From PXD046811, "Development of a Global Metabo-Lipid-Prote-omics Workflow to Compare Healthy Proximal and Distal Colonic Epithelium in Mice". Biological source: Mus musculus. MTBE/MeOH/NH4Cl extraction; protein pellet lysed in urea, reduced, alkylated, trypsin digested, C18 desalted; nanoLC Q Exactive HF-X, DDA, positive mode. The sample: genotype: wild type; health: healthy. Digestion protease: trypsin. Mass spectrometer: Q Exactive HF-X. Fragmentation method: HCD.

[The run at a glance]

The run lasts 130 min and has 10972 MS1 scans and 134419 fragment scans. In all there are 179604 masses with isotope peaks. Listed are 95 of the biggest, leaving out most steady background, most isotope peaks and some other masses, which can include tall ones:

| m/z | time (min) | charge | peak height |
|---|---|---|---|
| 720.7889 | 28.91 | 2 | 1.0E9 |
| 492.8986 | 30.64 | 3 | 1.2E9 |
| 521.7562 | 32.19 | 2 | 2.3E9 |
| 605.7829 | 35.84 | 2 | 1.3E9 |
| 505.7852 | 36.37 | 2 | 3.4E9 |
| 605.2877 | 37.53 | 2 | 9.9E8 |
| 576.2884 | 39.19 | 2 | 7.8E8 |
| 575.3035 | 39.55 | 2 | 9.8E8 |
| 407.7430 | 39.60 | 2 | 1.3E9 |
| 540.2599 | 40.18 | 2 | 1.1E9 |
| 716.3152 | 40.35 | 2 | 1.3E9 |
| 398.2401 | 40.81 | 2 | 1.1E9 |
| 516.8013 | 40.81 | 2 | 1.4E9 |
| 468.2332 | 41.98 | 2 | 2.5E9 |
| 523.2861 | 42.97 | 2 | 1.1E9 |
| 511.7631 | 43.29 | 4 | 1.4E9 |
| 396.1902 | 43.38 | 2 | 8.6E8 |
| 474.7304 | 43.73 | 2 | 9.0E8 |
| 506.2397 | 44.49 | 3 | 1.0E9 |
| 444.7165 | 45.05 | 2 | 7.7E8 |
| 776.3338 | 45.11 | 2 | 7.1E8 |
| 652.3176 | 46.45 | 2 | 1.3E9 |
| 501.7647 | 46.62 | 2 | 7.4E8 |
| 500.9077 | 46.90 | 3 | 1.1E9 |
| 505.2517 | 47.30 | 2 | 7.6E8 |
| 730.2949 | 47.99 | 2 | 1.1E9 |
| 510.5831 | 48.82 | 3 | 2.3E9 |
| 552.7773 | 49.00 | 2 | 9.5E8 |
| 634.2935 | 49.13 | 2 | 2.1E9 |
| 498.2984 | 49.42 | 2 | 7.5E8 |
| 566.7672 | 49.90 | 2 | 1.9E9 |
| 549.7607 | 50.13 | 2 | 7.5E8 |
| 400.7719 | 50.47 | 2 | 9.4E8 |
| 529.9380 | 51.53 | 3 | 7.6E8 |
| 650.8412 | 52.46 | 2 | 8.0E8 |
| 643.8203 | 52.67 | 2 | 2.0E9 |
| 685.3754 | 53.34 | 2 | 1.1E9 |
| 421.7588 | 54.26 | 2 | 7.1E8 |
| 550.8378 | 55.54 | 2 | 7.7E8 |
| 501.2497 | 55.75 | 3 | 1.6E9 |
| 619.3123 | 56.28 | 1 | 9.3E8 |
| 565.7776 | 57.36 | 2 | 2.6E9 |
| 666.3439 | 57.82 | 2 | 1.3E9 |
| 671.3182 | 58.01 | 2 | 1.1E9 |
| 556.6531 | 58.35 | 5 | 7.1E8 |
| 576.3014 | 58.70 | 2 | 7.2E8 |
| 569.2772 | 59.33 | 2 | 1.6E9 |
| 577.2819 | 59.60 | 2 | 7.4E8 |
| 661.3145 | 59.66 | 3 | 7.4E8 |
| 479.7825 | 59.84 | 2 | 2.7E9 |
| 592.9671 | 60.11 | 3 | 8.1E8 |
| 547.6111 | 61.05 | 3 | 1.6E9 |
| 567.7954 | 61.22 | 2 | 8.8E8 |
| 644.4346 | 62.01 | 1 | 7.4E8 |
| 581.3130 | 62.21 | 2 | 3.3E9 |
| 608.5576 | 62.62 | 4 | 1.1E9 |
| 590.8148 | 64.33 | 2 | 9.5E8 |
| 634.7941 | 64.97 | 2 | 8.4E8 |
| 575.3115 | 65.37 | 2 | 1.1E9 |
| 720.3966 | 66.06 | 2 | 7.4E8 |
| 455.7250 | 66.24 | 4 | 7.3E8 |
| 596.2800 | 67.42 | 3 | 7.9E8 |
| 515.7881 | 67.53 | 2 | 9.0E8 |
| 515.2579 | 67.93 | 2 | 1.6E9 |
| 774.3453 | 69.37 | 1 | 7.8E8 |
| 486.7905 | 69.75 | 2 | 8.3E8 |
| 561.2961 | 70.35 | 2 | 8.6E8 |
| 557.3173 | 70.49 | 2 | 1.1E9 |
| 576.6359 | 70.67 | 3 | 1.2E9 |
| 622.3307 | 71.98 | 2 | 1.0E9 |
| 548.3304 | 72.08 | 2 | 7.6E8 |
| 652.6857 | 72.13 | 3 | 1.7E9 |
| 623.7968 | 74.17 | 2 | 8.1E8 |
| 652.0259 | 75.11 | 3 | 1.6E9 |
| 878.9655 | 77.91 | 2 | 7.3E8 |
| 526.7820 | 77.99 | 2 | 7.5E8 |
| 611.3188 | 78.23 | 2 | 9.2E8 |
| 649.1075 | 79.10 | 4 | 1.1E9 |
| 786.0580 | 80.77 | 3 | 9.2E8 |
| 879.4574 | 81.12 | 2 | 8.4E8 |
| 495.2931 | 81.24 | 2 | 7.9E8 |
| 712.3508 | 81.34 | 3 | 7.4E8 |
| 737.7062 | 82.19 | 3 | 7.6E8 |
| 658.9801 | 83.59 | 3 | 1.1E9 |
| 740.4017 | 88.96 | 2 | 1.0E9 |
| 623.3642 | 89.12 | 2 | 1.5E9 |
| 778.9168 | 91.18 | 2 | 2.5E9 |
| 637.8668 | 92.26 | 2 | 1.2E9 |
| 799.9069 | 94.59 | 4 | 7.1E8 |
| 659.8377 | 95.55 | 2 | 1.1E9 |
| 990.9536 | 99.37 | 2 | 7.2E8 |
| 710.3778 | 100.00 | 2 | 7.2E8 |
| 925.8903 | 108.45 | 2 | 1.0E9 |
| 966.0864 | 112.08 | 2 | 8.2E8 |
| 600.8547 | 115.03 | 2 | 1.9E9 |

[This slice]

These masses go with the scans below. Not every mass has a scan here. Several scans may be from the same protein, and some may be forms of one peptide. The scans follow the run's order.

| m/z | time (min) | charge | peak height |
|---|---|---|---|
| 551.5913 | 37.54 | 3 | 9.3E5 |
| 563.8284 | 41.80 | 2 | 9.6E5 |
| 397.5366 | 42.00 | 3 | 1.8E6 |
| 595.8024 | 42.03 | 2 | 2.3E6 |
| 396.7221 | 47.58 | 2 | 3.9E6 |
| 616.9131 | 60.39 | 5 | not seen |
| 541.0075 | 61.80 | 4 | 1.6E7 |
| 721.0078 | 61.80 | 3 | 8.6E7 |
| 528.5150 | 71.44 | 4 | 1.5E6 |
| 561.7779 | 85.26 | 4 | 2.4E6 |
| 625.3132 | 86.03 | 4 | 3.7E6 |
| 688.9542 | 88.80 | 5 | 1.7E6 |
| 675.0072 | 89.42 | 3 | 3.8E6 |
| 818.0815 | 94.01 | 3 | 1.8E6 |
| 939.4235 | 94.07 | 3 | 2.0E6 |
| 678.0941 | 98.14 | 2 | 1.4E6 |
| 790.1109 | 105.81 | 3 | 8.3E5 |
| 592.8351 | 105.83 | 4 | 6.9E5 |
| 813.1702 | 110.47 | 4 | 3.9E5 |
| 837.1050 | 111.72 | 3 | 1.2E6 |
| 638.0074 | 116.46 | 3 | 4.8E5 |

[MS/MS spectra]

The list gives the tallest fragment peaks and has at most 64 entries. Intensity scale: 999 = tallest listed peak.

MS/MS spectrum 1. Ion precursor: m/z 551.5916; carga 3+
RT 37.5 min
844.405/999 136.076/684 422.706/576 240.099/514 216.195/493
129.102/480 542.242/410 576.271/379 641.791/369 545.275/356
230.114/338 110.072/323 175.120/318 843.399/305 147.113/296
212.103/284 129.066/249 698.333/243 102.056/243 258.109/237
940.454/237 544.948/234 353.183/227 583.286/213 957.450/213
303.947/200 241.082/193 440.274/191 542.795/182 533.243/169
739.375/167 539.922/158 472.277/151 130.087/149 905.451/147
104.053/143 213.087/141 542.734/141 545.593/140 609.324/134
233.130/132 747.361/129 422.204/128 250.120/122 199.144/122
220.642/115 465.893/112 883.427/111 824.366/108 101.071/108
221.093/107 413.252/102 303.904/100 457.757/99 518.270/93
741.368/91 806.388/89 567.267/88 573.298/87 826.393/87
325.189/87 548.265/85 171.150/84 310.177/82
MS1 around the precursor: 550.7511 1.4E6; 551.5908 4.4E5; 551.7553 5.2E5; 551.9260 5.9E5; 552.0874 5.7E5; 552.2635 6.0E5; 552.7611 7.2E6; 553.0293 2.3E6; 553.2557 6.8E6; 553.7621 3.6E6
Ranked matches:
  EQLMGHSEWDHKR [high, 99%]
From: cGMP-inhibited 3',5'-cyclic phosphodiesterase 3A (Pde3a, Q9Z0X4)
Explained peaks:
240.099	b(2)-H2O
576.271	y(9)++
641.791	y(10)++
230.114	a(2)
110.072	H immonium
175.120	y(1)
698.333	y(11)++
102.056	a(1)
258.109	b(2)
353.183	b(3)-H2O
957.450	y(7)
241.082	b(2)-NH3
440.274	y(3)
104.053	M immonium
545.593	precursor-H2O+++
220.642	y(3)++
465.893	y(11)+++
101.071	Q immonium
741.368	y(5)
567.267	y(9)-H2O++

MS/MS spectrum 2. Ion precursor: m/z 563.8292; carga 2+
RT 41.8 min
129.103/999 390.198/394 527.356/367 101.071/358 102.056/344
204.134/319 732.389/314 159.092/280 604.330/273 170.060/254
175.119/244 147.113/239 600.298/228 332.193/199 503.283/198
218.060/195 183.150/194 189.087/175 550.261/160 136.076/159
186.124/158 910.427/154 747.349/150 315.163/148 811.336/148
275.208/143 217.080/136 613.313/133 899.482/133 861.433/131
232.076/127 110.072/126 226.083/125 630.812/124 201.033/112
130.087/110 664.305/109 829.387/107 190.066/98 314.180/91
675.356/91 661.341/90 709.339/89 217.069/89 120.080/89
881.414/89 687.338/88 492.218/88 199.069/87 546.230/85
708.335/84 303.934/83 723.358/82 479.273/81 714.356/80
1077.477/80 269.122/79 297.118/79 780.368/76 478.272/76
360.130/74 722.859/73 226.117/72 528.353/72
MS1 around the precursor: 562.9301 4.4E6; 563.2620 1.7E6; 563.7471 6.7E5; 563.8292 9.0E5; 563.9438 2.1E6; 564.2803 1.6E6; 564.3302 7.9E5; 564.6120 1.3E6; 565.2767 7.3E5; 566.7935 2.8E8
Ranked matches:
  KVEQDPGLLK [fairly high, 90%]
From: Envoplakin (Evpl, Q9D952)
Explained peaks:
129.103	y(1)-H2O
527.356	y(5)
101.071	Q immonium
102.056	E immonium
147.113	y(1)
600.298	b(5)
899.482	y(8)
130.087	y(1)-NH3

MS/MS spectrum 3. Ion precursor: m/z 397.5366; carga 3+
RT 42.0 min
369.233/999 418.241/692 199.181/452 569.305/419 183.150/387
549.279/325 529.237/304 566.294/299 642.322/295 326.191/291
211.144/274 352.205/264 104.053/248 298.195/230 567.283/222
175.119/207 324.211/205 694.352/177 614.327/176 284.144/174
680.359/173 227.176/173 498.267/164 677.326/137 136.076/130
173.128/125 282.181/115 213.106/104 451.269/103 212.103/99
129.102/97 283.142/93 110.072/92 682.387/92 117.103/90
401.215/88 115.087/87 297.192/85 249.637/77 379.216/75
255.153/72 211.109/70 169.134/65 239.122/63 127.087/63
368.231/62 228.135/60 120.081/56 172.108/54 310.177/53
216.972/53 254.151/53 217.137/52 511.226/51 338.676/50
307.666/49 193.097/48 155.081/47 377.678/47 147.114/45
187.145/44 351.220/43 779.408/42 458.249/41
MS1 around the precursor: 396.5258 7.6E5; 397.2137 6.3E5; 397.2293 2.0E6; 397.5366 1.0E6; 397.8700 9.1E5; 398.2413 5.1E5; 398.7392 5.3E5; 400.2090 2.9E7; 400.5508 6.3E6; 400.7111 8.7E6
Ranked matches:
  ERENLMGSVR [fairly high, 90%]
From: Golgi SNAP receptor complex member 1 (Gosr1, O88630)
Explained peaks:
418.241	y(4)
549.279	y(5)
529.237	b(4)
642.322	b(5)
104.053	M immonium
175.119	y(1)
614.327	a(5)
401.215	y(4)-NH3
172.108	y(3)-H2O++
511.226	b(4)-H2O

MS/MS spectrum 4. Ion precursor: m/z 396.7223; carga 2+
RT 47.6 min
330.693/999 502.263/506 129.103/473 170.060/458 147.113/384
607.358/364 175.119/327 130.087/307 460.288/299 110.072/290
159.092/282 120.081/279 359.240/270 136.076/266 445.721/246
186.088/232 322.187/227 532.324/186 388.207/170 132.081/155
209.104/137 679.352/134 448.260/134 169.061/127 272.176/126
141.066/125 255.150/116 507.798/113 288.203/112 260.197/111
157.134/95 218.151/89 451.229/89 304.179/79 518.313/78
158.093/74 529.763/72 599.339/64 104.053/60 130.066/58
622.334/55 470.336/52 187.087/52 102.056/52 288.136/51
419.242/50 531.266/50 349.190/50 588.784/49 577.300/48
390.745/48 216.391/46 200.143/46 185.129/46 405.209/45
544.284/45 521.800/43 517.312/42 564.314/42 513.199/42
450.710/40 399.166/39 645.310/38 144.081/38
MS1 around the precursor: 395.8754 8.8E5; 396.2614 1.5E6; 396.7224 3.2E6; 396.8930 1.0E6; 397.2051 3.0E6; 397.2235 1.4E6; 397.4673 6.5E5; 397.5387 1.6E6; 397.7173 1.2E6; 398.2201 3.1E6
Ranked matches:
  ANFTAIR [high, 98%]
From: Golgi SNAP receptor complex member 1 (Gosr1, O88630)
Explained peaks:
607.358	y(5)
175.119	y(1)
460.288	y(4)
120.081	F immonium
359.240	y(3)
186.088	b(2)
388.207	precursor-NH3++
169.061	b(2)-NH3
288.203	y(2)
304.179	y(5)++
158.093	a(2)
Likely also present: HAIPIIK (2+, m/z 396.26): y(1) 147.113, b(2) 209.104, y(2) 260.197, b(3) 322.187, b(4) 419.242, y(4) 470.336, b(5) 532.324

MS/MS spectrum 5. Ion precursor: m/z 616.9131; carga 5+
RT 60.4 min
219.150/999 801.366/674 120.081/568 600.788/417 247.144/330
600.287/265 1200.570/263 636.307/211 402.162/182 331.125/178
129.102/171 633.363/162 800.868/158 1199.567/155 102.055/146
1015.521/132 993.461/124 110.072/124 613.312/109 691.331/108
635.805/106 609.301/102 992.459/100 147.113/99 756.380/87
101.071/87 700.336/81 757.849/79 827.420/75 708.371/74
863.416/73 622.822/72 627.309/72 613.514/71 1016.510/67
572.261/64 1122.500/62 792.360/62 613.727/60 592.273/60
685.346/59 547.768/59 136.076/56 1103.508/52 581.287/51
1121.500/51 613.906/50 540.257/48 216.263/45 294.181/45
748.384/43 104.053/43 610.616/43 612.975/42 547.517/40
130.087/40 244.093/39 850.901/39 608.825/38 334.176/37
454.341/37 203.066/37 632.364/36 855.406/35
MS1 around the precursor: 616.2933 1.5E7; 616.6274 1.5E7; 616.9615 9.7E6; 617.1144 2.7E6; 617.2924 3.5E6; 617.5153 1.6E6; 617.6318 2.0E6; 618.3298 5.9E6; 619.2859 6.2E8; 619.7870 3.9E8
Ranked matches:
  HEVLKENGVTHPIDYHTTDYVDEIKK [low, 60%]
From: Synaptic vesicle membrane protein VAT-1 homolog (Vat1, Q62465), if the peptide is right
Explained peaks:
129.102	y(1)-H2O
102.055	E immonium
110.072	H immonium
613.312	precursor-H2O^5
147.113	y(1)
756.380	y(12)++
622.822	b(11)++
613.514	precursor-NH3^5
136.076	Y immonium
612.975	y(15)+++
130.087	y(1)-NH3
632.364	y(5)
855.406	b(22)+++

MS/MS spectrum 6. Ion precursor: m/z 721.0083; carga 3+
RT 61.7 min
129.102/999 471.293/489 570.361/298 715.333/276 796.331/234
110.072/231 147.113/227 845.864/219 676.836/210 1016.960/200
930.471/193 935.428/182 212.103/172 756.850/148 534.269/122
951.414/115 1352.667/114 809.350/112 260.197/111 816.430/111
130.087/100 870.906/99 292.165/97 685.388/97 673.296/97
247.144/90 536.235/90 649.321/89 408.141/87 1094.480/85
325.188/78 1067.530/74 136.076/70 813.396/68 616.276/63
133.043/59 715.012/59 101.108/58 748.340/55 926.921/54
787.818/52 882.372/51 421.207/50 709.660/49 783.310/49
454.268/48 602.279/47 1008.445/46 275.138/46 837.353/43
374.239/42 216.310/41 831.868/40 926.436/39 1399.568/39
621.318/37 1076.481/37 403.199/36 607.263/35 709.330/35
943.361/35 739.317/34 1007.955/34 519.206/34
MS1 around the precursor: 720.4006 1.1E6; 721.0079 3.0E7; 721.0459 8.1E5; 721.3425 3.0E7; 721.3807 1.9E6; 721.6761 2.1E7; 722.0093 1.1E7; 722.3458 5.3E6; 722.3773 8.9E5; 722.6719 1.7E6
Ranked matches:
  KYEDIC(cam)PSTHNMDVPNIK [high, 99%]
From: Eukaryotic translation initiation factor 5A-1 (Eif5a, P63242) (or a close relative)
Explained peaks:
129.102	y(1)-H2O
471.293	y(4)
570.361	y(5)
715.333	precursor-NH3+++
796.331	b(13)++
110.072	H immonium
147.113	y(1)
845.864	b(14)++
676.836	y(12)++
1016.960	y(17)++
930.471	y(8)
935.428	y(16)++
212.103	PN internal
756.850	y(13)++
534.269	y(9)++
951.414	b(16)++
1352.667	y(12)
809.350	b(6)
260.197	y(2)
816.430	y(7)
130.087	y(1)-NH3
870.906	y(15)++
292.165	b(2)
685.388	y(6)
673.296	b(11)++
536.235	b(4)
649.321	b(5)
408.141	YED internal
1094.480	b(9)
325.188	PNI internal
1067.530	y(9)
136.076	Y immonium
813.396	y(14)++
616.276	b(10)++
133.043	C(cam) immonium
101.108	a(1)
748.340	y(13)-NH3++
926.921	y(16)-NH3++
787.818	b(13)-NH3++
421.207	b(3)
454.268	y(4)-NH3
1008.445	y(17)-NH3++
275.138	b(2)-NH3
837.353	b(14)-NH3++
374.239	y(3)
1076.481	b(9)-H2O
403.199	b(3)-H2O
1007.955	b(17)++
519.206	b(4)-NH3

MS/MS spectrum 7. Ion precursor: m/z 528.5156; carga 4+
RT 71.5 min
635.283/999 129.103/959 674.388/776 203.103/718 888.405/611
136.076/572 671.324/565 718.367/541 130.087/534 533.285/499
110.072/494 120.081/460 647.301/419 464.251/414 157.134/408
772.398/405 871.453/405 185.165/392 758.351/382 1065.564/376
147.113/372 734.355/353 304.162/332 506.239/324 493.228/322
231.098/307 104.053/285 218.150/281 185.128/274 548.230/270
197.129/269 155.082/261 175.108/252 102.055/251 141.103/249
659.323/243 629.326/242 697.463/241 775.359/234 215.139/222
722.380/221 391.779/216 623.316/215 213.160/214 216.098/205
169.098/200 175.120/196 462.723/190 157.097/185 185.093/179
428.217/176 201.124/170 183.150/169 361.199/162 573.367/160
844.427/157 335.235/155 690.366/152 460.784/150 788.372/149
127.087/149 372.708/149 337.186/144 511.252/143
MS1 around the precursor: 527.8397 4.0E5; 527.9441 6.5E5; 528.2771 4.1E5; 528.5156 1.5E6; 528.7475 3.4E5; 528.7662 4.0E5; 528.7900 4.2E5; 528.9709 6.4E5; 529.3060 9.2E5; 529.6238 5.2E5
Ranked matches:
  TEEEDAKC(cam)VEPLHILEAK [fairly high, 90%]
From: Potassium channel tetramerisation domain containing 14 (Kctd14, A0A0U1RNG7)
Explained peaks:
129.103	y(1)-H2O
203.103	a(2)
130.087	y(1)-NH3
110.072	H immonium
147.113	y(1)
231.098	b(2)
218.150	y(2)
102.055	E immonium
201.124	y(2)-NH3
573.367	y(5)
460.784	y(8)++

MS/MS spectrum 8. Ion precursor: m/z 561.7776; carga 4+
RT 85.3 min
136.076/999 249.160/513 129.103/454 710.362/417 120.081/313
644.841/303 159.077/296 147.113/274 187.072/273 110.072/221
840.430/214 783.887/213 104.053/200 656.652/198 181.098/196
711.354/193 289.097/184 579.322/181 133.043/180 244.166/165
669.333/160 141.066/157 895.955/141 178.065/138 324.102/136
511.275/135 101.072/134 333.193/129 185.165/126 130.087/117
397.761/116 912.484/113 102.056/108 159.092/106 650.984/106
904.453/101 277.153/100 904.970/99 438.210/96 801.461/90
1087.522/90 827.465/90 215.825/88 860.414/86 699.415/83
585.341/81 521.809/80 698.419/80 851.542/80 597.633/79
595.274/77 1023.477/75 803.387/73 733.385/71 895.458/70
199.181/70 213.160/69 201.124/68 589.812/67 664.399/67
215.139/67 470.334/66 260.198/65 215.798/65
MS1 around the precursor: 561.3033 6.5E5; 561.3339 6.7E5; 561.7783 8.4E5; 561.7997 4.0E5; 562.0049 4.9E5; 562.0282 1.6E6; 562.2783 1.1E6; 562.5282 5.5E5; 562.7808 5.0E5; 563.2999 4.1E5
Ranked matches:
  IYC(cam)QITQHLLQNHMMWK [high, 99%]
From: cGMP-inhibited 3',5'-cyclic phosphodiesterase 3A (Pde3a, Q9Z0X4)
Explained peaks:
136.076	Y immonium
249.160	a(2)
129.103	y(1)-H2O
147.113	y(1)
110.072	H immonium
840.430	y(13)++
783.887	y(12)++
104.053	M immonium
656.652	y(15)+++
133.043	C(cam) immonium
669.333	y(10)++
895.955	y(14)-NH3++
101.072	Q immonium
333.193	y(2)
130.087	y(1)-NH3
159.092	W immonium
904.453	y(14)++
277.153	b(2)
1087.522	y(8)
595.274	y(4)
895.458	y(14)-H2O++

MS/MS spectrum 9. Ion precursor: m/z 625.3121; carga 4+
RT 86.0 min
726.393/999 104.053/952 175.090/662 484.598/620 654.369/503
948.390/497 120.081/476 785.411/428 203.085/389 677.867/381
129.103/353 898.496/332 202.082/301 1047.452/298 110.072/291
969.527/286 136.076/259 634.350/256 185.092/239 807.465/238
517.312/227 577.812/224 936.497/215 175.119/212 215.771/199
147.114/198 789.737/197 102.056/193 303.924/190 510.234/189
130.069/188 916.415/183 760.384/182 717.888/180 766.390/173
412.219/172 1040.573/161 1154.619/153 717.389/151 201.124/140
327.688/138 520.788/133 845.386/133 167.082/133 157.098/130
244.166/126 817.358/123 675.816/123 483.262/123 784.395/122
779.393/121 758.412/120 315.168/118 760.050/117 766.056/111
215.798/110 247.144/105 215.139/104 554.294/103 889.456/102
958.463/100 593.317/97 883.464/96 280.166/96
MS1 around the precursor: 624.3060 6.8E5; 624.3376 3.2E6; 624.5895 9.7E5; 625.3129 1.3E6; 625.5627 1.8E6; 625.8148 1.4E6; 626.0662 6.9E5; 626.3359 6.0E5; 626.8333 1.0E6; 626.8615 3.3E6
Ranked matches:
  MAEYTHSAGVPSLNAALMHTLQR [high, 99%]
From: Golgi SNAP receptor complex member 1 (Gosr1, O88630)
Explained peaks:
726.393	y(13)++
104.053	M immonium
175.090	a(2)
484.598	y(13)+++
654.369	y(5)
948.390	b(9)
785.411	y(6)
203.085	b(2)
677.867	y(12)++
129.103	GV-CO internal
898.496	y(7)
1047.452	b(10)
110.072	H immonium
969.527	y(8)
136.076	Y immonium
634.350	y(11)++
185.092	PS internal
517.312	y(4)
577.812	y(10)++
175.119	y(1)
789.737	y(22)+++
102.056	E immonium
717.888	y(13)-NH3++
766.390	y(21)+++ iso1
412.219	PSLN internal
1040.573	y(9)
1154.619	y(10)
717.389	y(13)-H2O++
201.124	SL internal
327.688	y(5)++
520.788	y(9)++
167.082	PS-H2O internal
157.098	GV internal
315.168	SLN internal
766.056	y(21)+++
215.139	TL internal
554.294	PSLNAA internal
883.464	y(17)++

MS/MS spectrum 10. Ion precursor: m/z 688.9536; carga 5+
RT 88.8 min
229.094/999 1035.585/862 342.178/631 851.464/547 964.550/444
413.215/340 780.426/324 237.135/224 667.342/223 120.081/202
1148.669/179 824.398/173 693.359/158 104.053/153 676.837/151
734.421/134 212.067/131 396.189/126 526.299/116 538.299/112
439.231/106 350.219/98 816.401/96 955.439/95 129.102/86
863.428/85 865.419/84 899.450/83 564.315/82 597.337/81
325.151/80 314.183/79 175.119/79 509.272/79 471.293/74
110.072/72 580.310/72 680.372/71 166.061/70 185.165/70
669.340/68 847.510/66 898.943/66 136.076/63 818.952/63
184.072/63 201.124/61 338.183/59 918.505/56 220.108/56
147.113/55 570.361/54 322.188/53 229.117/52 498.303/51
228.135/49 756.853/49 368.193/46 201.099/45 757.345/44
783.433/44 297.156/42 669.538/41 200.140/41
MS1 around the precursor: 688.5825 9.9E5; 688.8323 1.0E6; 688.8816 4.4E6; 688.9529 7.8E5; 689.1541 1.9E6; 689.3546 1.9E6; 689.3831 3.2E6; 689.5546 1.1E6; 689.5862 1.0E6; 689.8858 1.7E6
Compared with scan 6, this peptide measures about 1279.73 Da heavier. The peaks in common include scan 6's y(1), y(4), y(5), y(12)++ and y(13)++.
Ranked matches:
  VHLVGIDIFTGKKYEDIC(cam)PSTHNMDVPNIK [fairly high, 90%]
From: Eukaryotic translation initiation factor 5A-1 (Eif5a, P63242) (or a close relative)
Explained peaks:
237.135	b(2)
120.081	F immonium
104.053	M immonium
676.837	y(12)++
734.421	b(7)
350.219	b(3)
816.401	y(21)+++
129.102	y(1)-H2O
865.419	y(22)+++
471.293	y(4)
110.072	H immonium
847.510	b(8)
136.076	Y immonium
147.113	y(1)
570.361	y(5)
756.853	y(13)++
Likely also present: NNIALALEVTYR (2+, m/z 688.88): y(1) 175.119, b(2) 229.094, y(2) 338.183, b(3) 342.178, b(4) 413.215, y(3) 439.231, b(5) 526.299, y(4) 538.299, b(6) 597.337, y(5) 667.342, y(6) 780.426, y(7) 851.464, y(8) 964.550, y(9) 1035.585, y(10) 1148.669

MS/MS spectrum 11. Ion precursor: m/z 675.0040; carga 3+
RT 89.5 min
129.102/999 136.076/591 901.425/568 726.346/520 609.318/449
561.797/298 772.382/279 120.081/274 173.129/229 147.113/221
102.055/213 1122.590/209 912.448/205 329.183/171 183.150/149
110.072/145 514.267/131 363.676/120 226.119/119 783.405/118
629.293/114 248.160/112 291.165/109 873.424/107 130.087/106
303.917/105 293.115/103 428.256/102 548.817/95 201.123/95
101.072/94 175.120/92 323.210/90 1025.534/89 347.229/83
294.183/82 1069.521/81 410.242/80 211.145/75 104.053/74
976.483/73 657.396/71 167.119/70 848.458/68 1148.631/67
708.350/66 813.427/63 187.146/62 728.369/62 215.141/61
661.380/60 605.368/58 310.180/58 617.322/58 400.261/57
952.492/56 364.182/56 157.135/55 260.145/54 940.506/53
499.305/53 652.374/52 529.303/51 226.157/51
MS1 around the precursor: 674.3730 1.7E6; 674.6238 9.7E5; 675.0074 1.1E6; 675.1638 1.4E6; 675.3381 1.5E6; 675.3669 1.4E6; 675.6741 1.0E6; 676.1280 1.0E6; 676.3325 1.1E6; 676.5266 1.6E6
Ranked matches:
  C(pyrocam)RVPIYEPLEMDKVYK [fairly high, 85%]
From: 5'-nucleotidase (Nt5e, Q61503)
Explained peaks:
129.102	y(1)-H2O
136.076	Y immonium
901.425	b(7)
609.318	b(5)
561.797	y(9)++
772.382	b(6)
147.113	y(1)
102.055	E immonium
1122.590	y(9)
912.448	y(7)
783.405	y(6)
873.424	a(7)
130.087	y(1)-NH3
1025.534	y(8)
104.053	M immonium
310.180	y(2)
940.506	y(15)++
652.374	y(5)

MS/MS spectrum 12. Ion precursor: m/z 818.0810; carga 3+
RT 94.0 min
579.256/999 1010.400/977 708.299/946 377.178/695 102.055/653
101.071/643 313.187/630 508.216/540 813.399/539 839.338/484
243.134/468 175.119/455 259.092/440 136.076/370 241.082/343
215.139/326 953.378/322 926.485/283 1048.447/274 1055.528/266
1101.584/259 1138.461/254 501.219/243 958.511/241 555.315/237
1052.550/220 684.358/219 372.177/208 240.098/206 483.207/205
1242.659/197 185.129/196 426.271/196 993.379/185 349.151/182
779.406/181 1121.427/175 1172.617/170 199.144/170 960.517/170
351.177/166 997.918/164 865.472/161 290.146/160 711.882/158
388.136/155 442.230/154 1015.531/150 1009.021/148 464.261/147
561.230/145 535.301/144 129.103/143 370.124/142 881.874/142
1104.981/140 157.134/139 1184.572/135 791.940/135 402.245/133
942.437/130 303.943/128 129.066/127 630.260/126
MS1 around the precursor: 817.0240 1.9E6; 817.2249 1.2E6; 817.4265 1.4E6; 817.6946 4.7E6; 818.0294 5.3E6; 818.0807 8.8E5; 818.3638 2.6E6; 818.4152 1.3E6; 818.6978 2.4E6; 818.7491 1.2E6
Ranked matches:
  YGQSTGEFLQVGGIHVVYDINR [fairly high, 90%]
From: 5'-nucleotidase (Nt5e, Q61503)
Explained peaks:
102.055	E immonium
101.071	Q immonium
175.119	y(1)
136.076	Y immonium
958.511	y(17)++
1052.550	y(19)++
1242.659	y(11)
349.151	b(3)
779.406	y(6)
865.472	y(15)++
1015.531	y(8)
1009.021	y(18)++
791.940	y(14)++
402.245	y(3)
Likely also present: IAQLEEELEEEQGNMEAMSDR (3+, m/z 817.70): b(2) 185.129, y(2) 290.146, b(3) 313.187, y(3) 377.178, b(4) 426.271, y(4) 508.216, b(5) 555.315, y(5) 579.256, b(6) 684.358, y(6) 708.299, b(7) 813.399, y(7) 839.338, b(8) 926.485, y(8) 953.378, y(9) 1010.400, b(9) 1055.528, y(10) 1138.461, b(10) 1184.572

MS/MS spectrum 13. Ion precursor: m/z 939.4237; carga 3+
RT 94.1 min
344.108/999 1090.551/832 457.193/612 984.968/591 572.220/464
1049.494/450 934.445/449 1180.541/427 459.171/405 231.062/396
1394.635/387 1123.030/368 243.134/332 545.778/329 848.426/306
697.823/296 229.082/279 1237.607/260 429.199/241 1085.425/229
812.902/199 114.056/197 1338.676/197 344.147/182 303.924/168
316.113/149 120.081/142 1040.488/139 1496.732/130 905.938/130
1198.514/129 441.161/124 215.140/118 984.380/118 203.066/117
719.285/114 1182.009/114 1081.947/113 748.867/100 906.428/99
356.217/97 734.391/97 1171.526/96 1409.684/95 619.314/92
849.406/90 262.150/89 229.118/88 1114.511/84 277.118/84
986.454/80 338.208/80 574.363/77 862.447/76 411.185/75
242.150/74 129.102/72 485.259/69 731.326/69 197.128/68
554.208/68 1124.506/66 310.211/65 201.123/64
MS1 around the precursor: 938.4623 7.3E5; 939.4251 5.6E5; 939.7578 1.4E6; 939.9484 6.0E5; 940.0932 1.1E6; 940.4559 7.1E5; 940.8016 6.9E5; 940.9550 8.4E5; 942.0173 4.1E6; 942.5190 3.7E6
Ranked matches:
  (ac)-ADDLDFETGDAGASATFPMQC(cam)SALRK [high, 99%]
From: Eukaryotic translation initiation factor 5A-1 (Eif5a, P63242)
Explained peaks:
344.108	b(3)
1090.551	y(9)
457.193	b(4)
984.968	y(19)++
572.220	b(5)
1049.494	y(20)++
934.445	y(18)++
1180.541	y(22)++
459.171	DDLD internal
231.062	DD internal
1123.030	y(21)++
545.778	y(9)++
848.426	y(16)++
229.082	b(2)
1237.607	y(10)
429.199	a(4)
812.902	y(15)++
114.056	b(1)
1338.676	y(11)
344.147	DDL internal
316.113	a(3)
120.081	F immonium
1040.488	y(20)-H2O++
1496.732	y(13)
905.938	y(17)++
203.066	DD-CO internal
719.285	b(6)
748.867	y(13)++
734.391	y(6)
1171.526	y(22)-H2O++
1409.684	y(12)
619.314	y(10)++
229.118	DL internal
1114.511	y(21)-NH3++
277.118	FE internal
574.363	y(5)
862.447	y(7)
129.102	y(1)-H2O
554.208	b(5)-H2O
201.123	DL-CO internal

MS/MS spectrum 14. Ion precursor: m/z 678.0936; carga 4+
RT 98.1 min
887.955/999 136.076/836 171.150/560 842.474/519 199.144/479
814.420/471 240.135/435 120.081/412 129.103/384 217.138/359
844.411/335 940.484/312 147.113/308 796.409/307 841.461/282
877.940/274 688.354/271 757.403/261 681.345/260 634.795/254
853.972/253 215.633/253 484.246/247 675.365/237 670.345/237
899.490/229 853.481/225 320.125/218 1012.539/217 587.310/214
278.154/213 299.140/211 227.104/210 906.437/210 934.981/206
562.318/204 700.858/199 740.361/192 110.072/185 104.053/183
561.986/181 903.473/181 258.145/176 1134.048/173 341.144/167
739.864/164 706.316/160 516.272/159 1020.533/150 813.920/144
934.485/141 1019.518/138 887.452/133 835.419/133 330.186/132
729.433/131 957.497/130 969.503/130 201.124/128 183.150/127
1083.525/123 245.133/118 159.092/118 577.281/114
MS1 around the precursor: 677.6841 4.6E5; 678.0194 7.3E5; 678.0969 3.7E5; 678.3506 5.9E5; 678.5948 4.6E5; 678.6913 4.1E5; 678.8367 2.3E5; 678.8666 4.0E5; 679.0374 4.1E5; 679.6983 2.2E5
Ranked matches:
  VVMITGDNPLTAC(cam)HVAQ(deam)ELHFIDK [low, 50%]
  VVMITGDN(deam)PLTAC(cam)HVAQELHFIDK [very low, 20%]
From: Endoplasmic reticulum transmembrane helix translocase (Atp13a1, Q9EPE9), if the peptide is right
Explained peaks, assuming the first:
171.150	a(2)
199.144	b(2)
120.081	F immonium
129.103	y(1)-H2O
940.484	y(16)++
147.113	y(1)
740.361	y(12)-H2O++
110.072	H immonium
104.053	M immonium
1134.048	y(20)++
835.419	y(14)++
330.186	b(3)
1083.525	y(19)++

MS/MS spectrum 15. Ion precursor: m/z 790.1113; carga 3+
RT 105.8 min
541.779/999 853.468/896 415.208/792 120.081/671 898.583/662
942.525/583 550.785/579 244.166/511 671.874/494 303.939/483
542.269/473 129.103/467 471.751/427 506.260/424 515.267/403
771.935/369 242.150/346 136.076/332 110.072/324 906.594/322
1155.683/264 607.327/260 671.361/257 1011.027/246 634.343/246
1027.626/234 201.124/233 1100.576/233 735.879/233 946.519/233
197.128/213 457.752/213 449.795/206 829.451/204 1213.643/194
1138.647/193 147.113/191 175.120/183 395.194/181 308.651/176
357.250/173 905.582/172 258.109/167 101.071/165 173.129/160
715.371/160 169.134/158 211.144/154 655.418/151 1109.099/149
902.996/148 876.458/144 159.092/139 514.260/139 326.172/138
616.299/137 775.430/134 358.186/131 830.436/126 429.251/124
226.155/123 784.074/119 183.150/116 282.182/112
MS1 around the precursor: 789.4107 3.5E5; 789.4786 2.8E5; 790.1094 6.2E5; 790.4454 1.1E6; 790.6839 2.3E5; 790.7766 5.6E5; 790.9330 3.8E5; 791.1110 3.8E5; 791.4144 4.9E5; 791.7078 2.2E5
Ranked matches:
  HGNLGHVNISAIQEPLAFILPK [high, 99%]
From: Conserved oligomeric Golgi complex subunit 8 (Cog8, Q9JJA2)
Explained peaks:
541.779	b(11)-H2O++
415.208	b(8)++
120.081	F immonium
898.583	y(8)
550.785	b(11)++
244.166	y(2)
542.269	b(11)-NH3++
129.103	y(1)-H2O
471.751	b(9)++
506.260	b(10)-H2O++
515.267	b(10)++
242.150	IQ internal
110.072	H immonium
1155.683	y(10)
607.327	b(12)++
671.361	b(13)++
1027.626	y(9)
201.124	IS internal
1100.576	b(11)
735.879	b(14)++
449.795	y(8)++
1213.643	b(12)
1138.647	y(10)-NH3
147.113	y(1)
308.651	b(6)++
357.250	y(3)
258.109	QE internal
101.071	Q immonium
173.129	IS-CO internal
715.371	b(7)
211.144	PL internal
655.418	PLAFIL internal
876.458	b(17)++
616.299	b(6)
358.186	b(7)++
429.251	PLAF internal
226.155	y(2)-H2O
183.150	PL-CO internal
282.182	PLA internal

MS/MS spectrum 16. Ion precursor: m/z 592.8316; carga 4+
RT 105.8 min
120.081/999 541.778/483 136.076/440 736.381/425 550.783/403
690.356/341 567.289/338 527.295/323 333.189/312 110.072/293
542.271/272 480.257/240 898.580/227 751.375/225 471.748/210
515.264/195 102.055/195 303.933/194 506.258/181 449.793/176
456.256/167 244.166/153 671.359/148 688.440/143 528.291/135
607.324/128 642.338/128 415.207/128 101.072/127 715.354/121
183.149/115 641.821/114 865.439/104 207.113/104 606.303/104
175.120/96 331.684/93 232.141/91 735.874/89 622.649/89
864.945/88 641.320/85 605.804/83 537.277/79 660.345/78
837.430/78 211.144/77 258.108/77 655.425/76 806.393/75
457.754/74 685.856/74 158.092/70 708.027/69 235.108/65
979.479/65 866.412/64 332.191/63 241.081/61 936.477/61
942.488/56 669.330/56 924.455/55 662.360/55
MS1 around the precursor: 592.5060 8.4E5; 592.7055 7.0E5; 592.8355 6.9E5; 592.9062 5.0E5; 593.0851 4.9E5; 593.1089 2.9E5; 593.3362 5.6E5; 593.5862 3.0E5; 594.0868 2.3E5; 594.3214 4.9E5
Same neutral mass as scan 15, in a different charge state and at about the same time. Shared peaks include that scan's b(10)++, b(11)++, b(12)++, b(13)++, b(14)++, y(2), y(8) and y(8)++.
Ranked matches:
  HGNLGHVNISAIQEPLAFILPK [fairly high, 90%]
From: Conserved oligomeric Golgi complex subunit 8 (Cog8, Q9JJA2)
Explained peaks:
120.081	F immonium
541.778	b(11)-H2O++
550.783	b(11)++
110.072	H immonium
542.271	b(11)-NH3++
898.580	y(8)
471.748	b(9)++
515.264	b(10)++
102.055	E immonium
506.258	b(10)-H2O++
449.793	y(8)++
244.166	y(2)
671.359	b(13)++
688.440	y(6)
607.324	b(12)++
415.207	b(8)++
101.072	Q immonium
183.149	PL-CO internal
735.874	b(14)++
211.144	PL internal
258.108	QE internal
942.488	b(9)
Likely also present: IRADAYFSPIHSQLEHLLDPSSFTGR (5+, m/z 592.30): y(1) 175.120, y(2) 232.141, y(3) 333.189, b(4) 456.256, y(4) 480.257, b(5) 527.295, y(5) 567.289, b(6) 690.356, y(7) 751.375, b(7) 837.430, b(8) 924.455, y(9) 979.479

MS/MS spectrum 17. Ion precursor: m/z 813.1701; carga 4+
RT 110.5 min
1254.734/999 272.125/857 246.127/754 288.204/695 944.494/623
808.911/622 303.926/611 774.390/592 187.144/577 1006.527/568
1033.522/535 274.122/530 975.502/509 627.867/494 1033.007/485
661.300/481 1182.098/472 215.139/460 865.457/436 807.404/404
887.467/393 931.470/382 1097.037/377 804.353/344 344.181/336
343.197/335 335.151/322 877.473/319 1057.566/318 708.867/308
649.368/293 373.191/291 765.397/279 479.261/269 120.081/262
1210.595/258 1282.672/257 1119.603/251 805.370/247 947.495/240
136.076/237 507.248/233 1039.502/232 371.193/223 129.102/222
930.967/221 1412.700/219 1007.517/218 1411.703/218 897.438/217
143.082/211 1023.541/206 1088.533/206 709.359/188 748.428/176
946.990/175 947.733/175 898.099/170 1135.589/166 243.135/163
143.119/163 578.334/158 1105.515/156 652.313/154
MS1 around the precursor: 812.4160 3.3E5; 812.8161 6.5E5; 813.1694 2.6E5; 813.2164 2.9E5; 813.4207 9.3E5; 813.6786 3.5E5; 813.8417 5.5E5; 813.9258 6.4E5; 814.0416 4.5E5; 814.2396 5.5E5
Ranked matches:
  RNDFQLIGIQDGYLSLLQDSGEVREDLR [high, 99%]
From: Eukaryotic translation initiation factor 5A-1 (Eif5a, P63242)
Explained peaks:
288.204	y(2)
944.494	b(8)
808.911	y(14)++
774.390	b(6)
975.502	y(17)++
1033.007	y(18)++
661.300	b(5)
1182.098	y(21)++
865.457	y(15)++
887.467	b(7)
1097.037	y(19)++
1057.566	b(9)
708.867	y(12)++
765.397	y(13)++
120.081	F immonium
1282.672	b(11)-H2O
947.495	y(16)++ iso1
136.076	Y immonium
1088.533	y(19)-NH3++
946.990	y(16)++
652.313	y(11)++

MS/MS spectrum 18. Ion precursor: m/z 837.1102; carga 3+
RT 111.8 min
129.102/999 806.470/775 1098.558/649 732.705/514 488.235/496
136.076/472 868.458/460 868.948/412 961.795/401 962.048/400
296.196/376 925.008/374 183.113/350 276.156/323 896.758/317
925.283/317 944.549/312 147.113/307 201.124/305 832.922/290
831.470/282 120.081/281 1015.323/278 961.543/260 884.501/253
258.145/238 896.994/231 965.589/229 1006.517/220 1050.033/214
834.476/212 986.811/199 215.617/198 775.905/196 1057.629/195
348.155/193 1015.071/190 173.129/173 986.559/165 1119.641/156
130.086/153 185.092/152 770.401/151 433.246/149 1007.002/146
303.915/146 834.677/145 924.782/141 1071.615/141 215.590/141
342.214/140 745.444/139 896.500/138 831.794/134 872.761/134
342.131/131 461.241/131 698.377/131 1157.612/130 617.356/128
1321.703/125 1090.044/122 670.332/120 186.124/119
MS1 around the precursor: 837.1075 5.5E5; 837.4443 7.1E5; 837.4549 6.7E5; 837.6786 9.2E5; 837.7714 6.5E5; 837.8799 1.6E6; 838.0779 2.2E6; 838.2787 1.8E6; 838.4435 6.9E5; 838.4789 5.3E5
Ranked matches:
  VTLPSYLANGGDGFQMIKDELLK [fairly high, 90%]
From: 5'-nucleotidase (Nt5e, Q61503)
Explained peaks:
129.102	y(1)-H2O
1098.558	y(20)++
732.705	y(20)+++
136.076	Y immonium
296.196	b(3)-H2O
183.113	b(2)-H2O
147.113	y(1)
201.124	b(2)
832.922	y(15)++
120.081	F immonium
1006.517	y(18)++
1050.033	y(19)++
775.905	y(14)++
348.155	PSY internal
173.129	a(2)
130.086	y(1)-NH3
770.401	y(21)+++
745.444	y(6)
461.241	LPSY internal
617.356	y(5)
1321.703	y(11)
1090.044	y(20)-NH3++

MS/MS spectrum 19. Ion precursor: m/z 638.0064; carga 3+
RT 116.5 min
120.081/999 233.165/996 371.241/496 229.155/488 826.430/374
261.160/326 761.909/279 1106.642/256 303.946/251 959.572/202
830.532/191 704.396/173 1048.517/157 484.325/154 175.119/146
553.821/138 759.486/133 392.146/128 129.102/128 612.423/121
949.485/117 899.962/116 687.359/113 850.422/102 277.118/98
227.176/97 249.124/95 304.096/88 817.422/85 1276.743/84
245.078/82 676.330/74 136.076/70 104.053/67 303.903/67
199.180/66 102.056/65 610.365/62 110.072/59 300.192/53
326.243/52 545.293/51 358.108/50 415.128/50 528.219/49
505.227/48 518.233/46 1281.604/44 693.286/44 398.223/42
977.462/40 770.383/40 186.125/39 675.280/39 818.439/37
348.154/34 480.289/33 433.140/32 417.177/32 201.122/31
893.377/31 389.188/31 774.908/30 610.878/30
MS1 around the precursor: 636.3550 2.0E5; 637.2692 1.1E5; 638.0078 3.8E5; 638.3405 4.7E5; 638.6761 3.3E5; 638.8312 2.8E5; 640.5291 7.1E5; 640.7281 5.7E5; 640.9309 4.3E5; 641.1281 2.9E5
Ranked matches:
  LFEDMGLFEAFKIPVR [high, 99%]
From: cGMP-inhibited 3',5'-cyclic phosphodiesterase 3A (Pde3a, Q9Z0X4)
Explained peaks:
120.081	F immonium
233.165	a(2)
371.241	y(3)
826.430	y(14)++
261.160	b(2)
761.909	y(13)++
1106.642	y(9)
959.572	y(8)
830.532	y(7)
704.396	y(12)++
484.325	y(4)
175.119	y(1)
553.821	y(9)++
759.486	y(6)
392.146	FED internal
612.423	y(5)
899.962	y(15)++
277.118	FE internal
249.124	FE-CO internal
304.096	DMG internal
817.422	y(14)-H2O++
1276.743	y(11)
245.078	ED internal
104.053	M immonium
102.056	E immonium
610.365	y(10)++
505.227	b(4)
693.286	b(6)
186.125	y(3)++
675.280	b(6)-H2O
348.154	FEA internal
480.289	y(8)++
433.140	EDMG internal
417.177	DMGL internal

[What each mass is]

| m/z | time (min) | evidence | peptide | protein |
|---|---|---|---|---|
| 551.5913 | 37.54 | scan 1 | EQLMGHSEWDHKR | Pde3a |
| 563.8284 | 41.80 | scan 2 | KVEQDPGLLK | Evpl |
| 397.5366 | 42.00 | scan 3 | ERENLMGSVR | Gosr1 |
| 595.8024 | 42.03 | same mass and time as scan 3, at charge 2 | ERENLMGSVR | Gosr1 |
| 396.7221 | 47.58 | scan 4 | ANFTAIR | Gosr1 |
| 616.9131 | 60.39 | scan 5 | HEVLKENGVTHPIDYHTTDYVDEIKK (uncertain) | Vat1, if the peptide is right |
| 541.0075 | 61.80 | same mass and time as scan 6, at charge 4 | KYEDIC(cam)PSTHNMDVPNIK | Eif5a (or a close relative) |
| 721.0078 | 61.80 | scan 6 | KYEDIC(cam)PSTHNMDVPNIK | Eif5a (or a close relative) |
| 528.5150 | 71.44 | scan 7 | TEEEDAKC(cam)VEPLHILEAK | Kctd14 |
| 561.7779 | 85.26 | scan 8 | IYC(cam)QITQHLLQNHMMWK | Pde3a |
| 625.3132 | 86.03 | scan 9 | MAEYTHSAGVPSLNAALMHTLQR | Gosr1 |
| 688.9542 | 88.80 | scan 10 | VHLVGIDIFTGKKYEDIC(cam)PSTHNMDVPNIK | Eif5a (or a close relative) |
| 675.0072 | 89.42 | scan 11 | C(pyrocam)RVPIYEPLEMDKVYK | Nt5e |
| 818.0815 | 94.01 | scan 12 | YGQSTGEFLQVGGIHVVYDINR | Nt5e |
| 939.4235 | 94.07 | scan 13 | (ac)-ADDLDFETGDAGASATFPMQC(cam)SALRK | Eif5a |
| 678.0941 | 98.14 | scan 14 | VVMITGDNPLTAC(cam)HVAQ(deam)ELHFIDK (uncertain) | Atp13a1, if the peptide is right |
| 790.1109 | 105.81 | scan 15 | HGNLGHVNISAIQEPLAFILPK | Cog8 |
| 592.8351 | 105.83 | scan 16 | HGNLGHVNISAIQEPLAFILPK | Cog8 |
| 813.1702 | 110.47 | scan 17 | RNDFQLIGIQDGYLSLLQDSGEVREDLR | Eif5a |
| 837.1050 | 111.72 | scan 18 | VTLPSYLANGGDGFQMIKDELLK | Nt5e |
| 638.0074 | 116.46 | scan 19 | LFEDMGLFEAFKIPVR | Pde3a |

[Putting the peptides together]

- Scans 1, 8 and 19: 3 peptides of cGMP-inhibited 3',5'-cyclic phosphodiesterase 3A (Pde3a, Q9Z0X4). These scans cover residues 317-329, 718-733 and 1071-1087 of its 1141 residues.
- Scans 3, 4 and 9: 3 peptides of Golgi SNAP receptor complex member 1 (Gosr1, O88630). These scans cover residues 88-110 and 127-143 of its 250 residues.
- Scans 6, 10, 13 and 17: 4 peptides of Eukaryotic translation initiation factor 5A-1 (Eif5a, P63242). These scans cover residues 2-27 and 56-113 of its 154 residues. 2 of the peptides could also come from a close relative.
- Scans 11, 12 and 18: 3 peptides of 5'-nucleotidase (Nt5e, Q61503). These scans cover residues 444-465 and 481-519 of its 576 residues.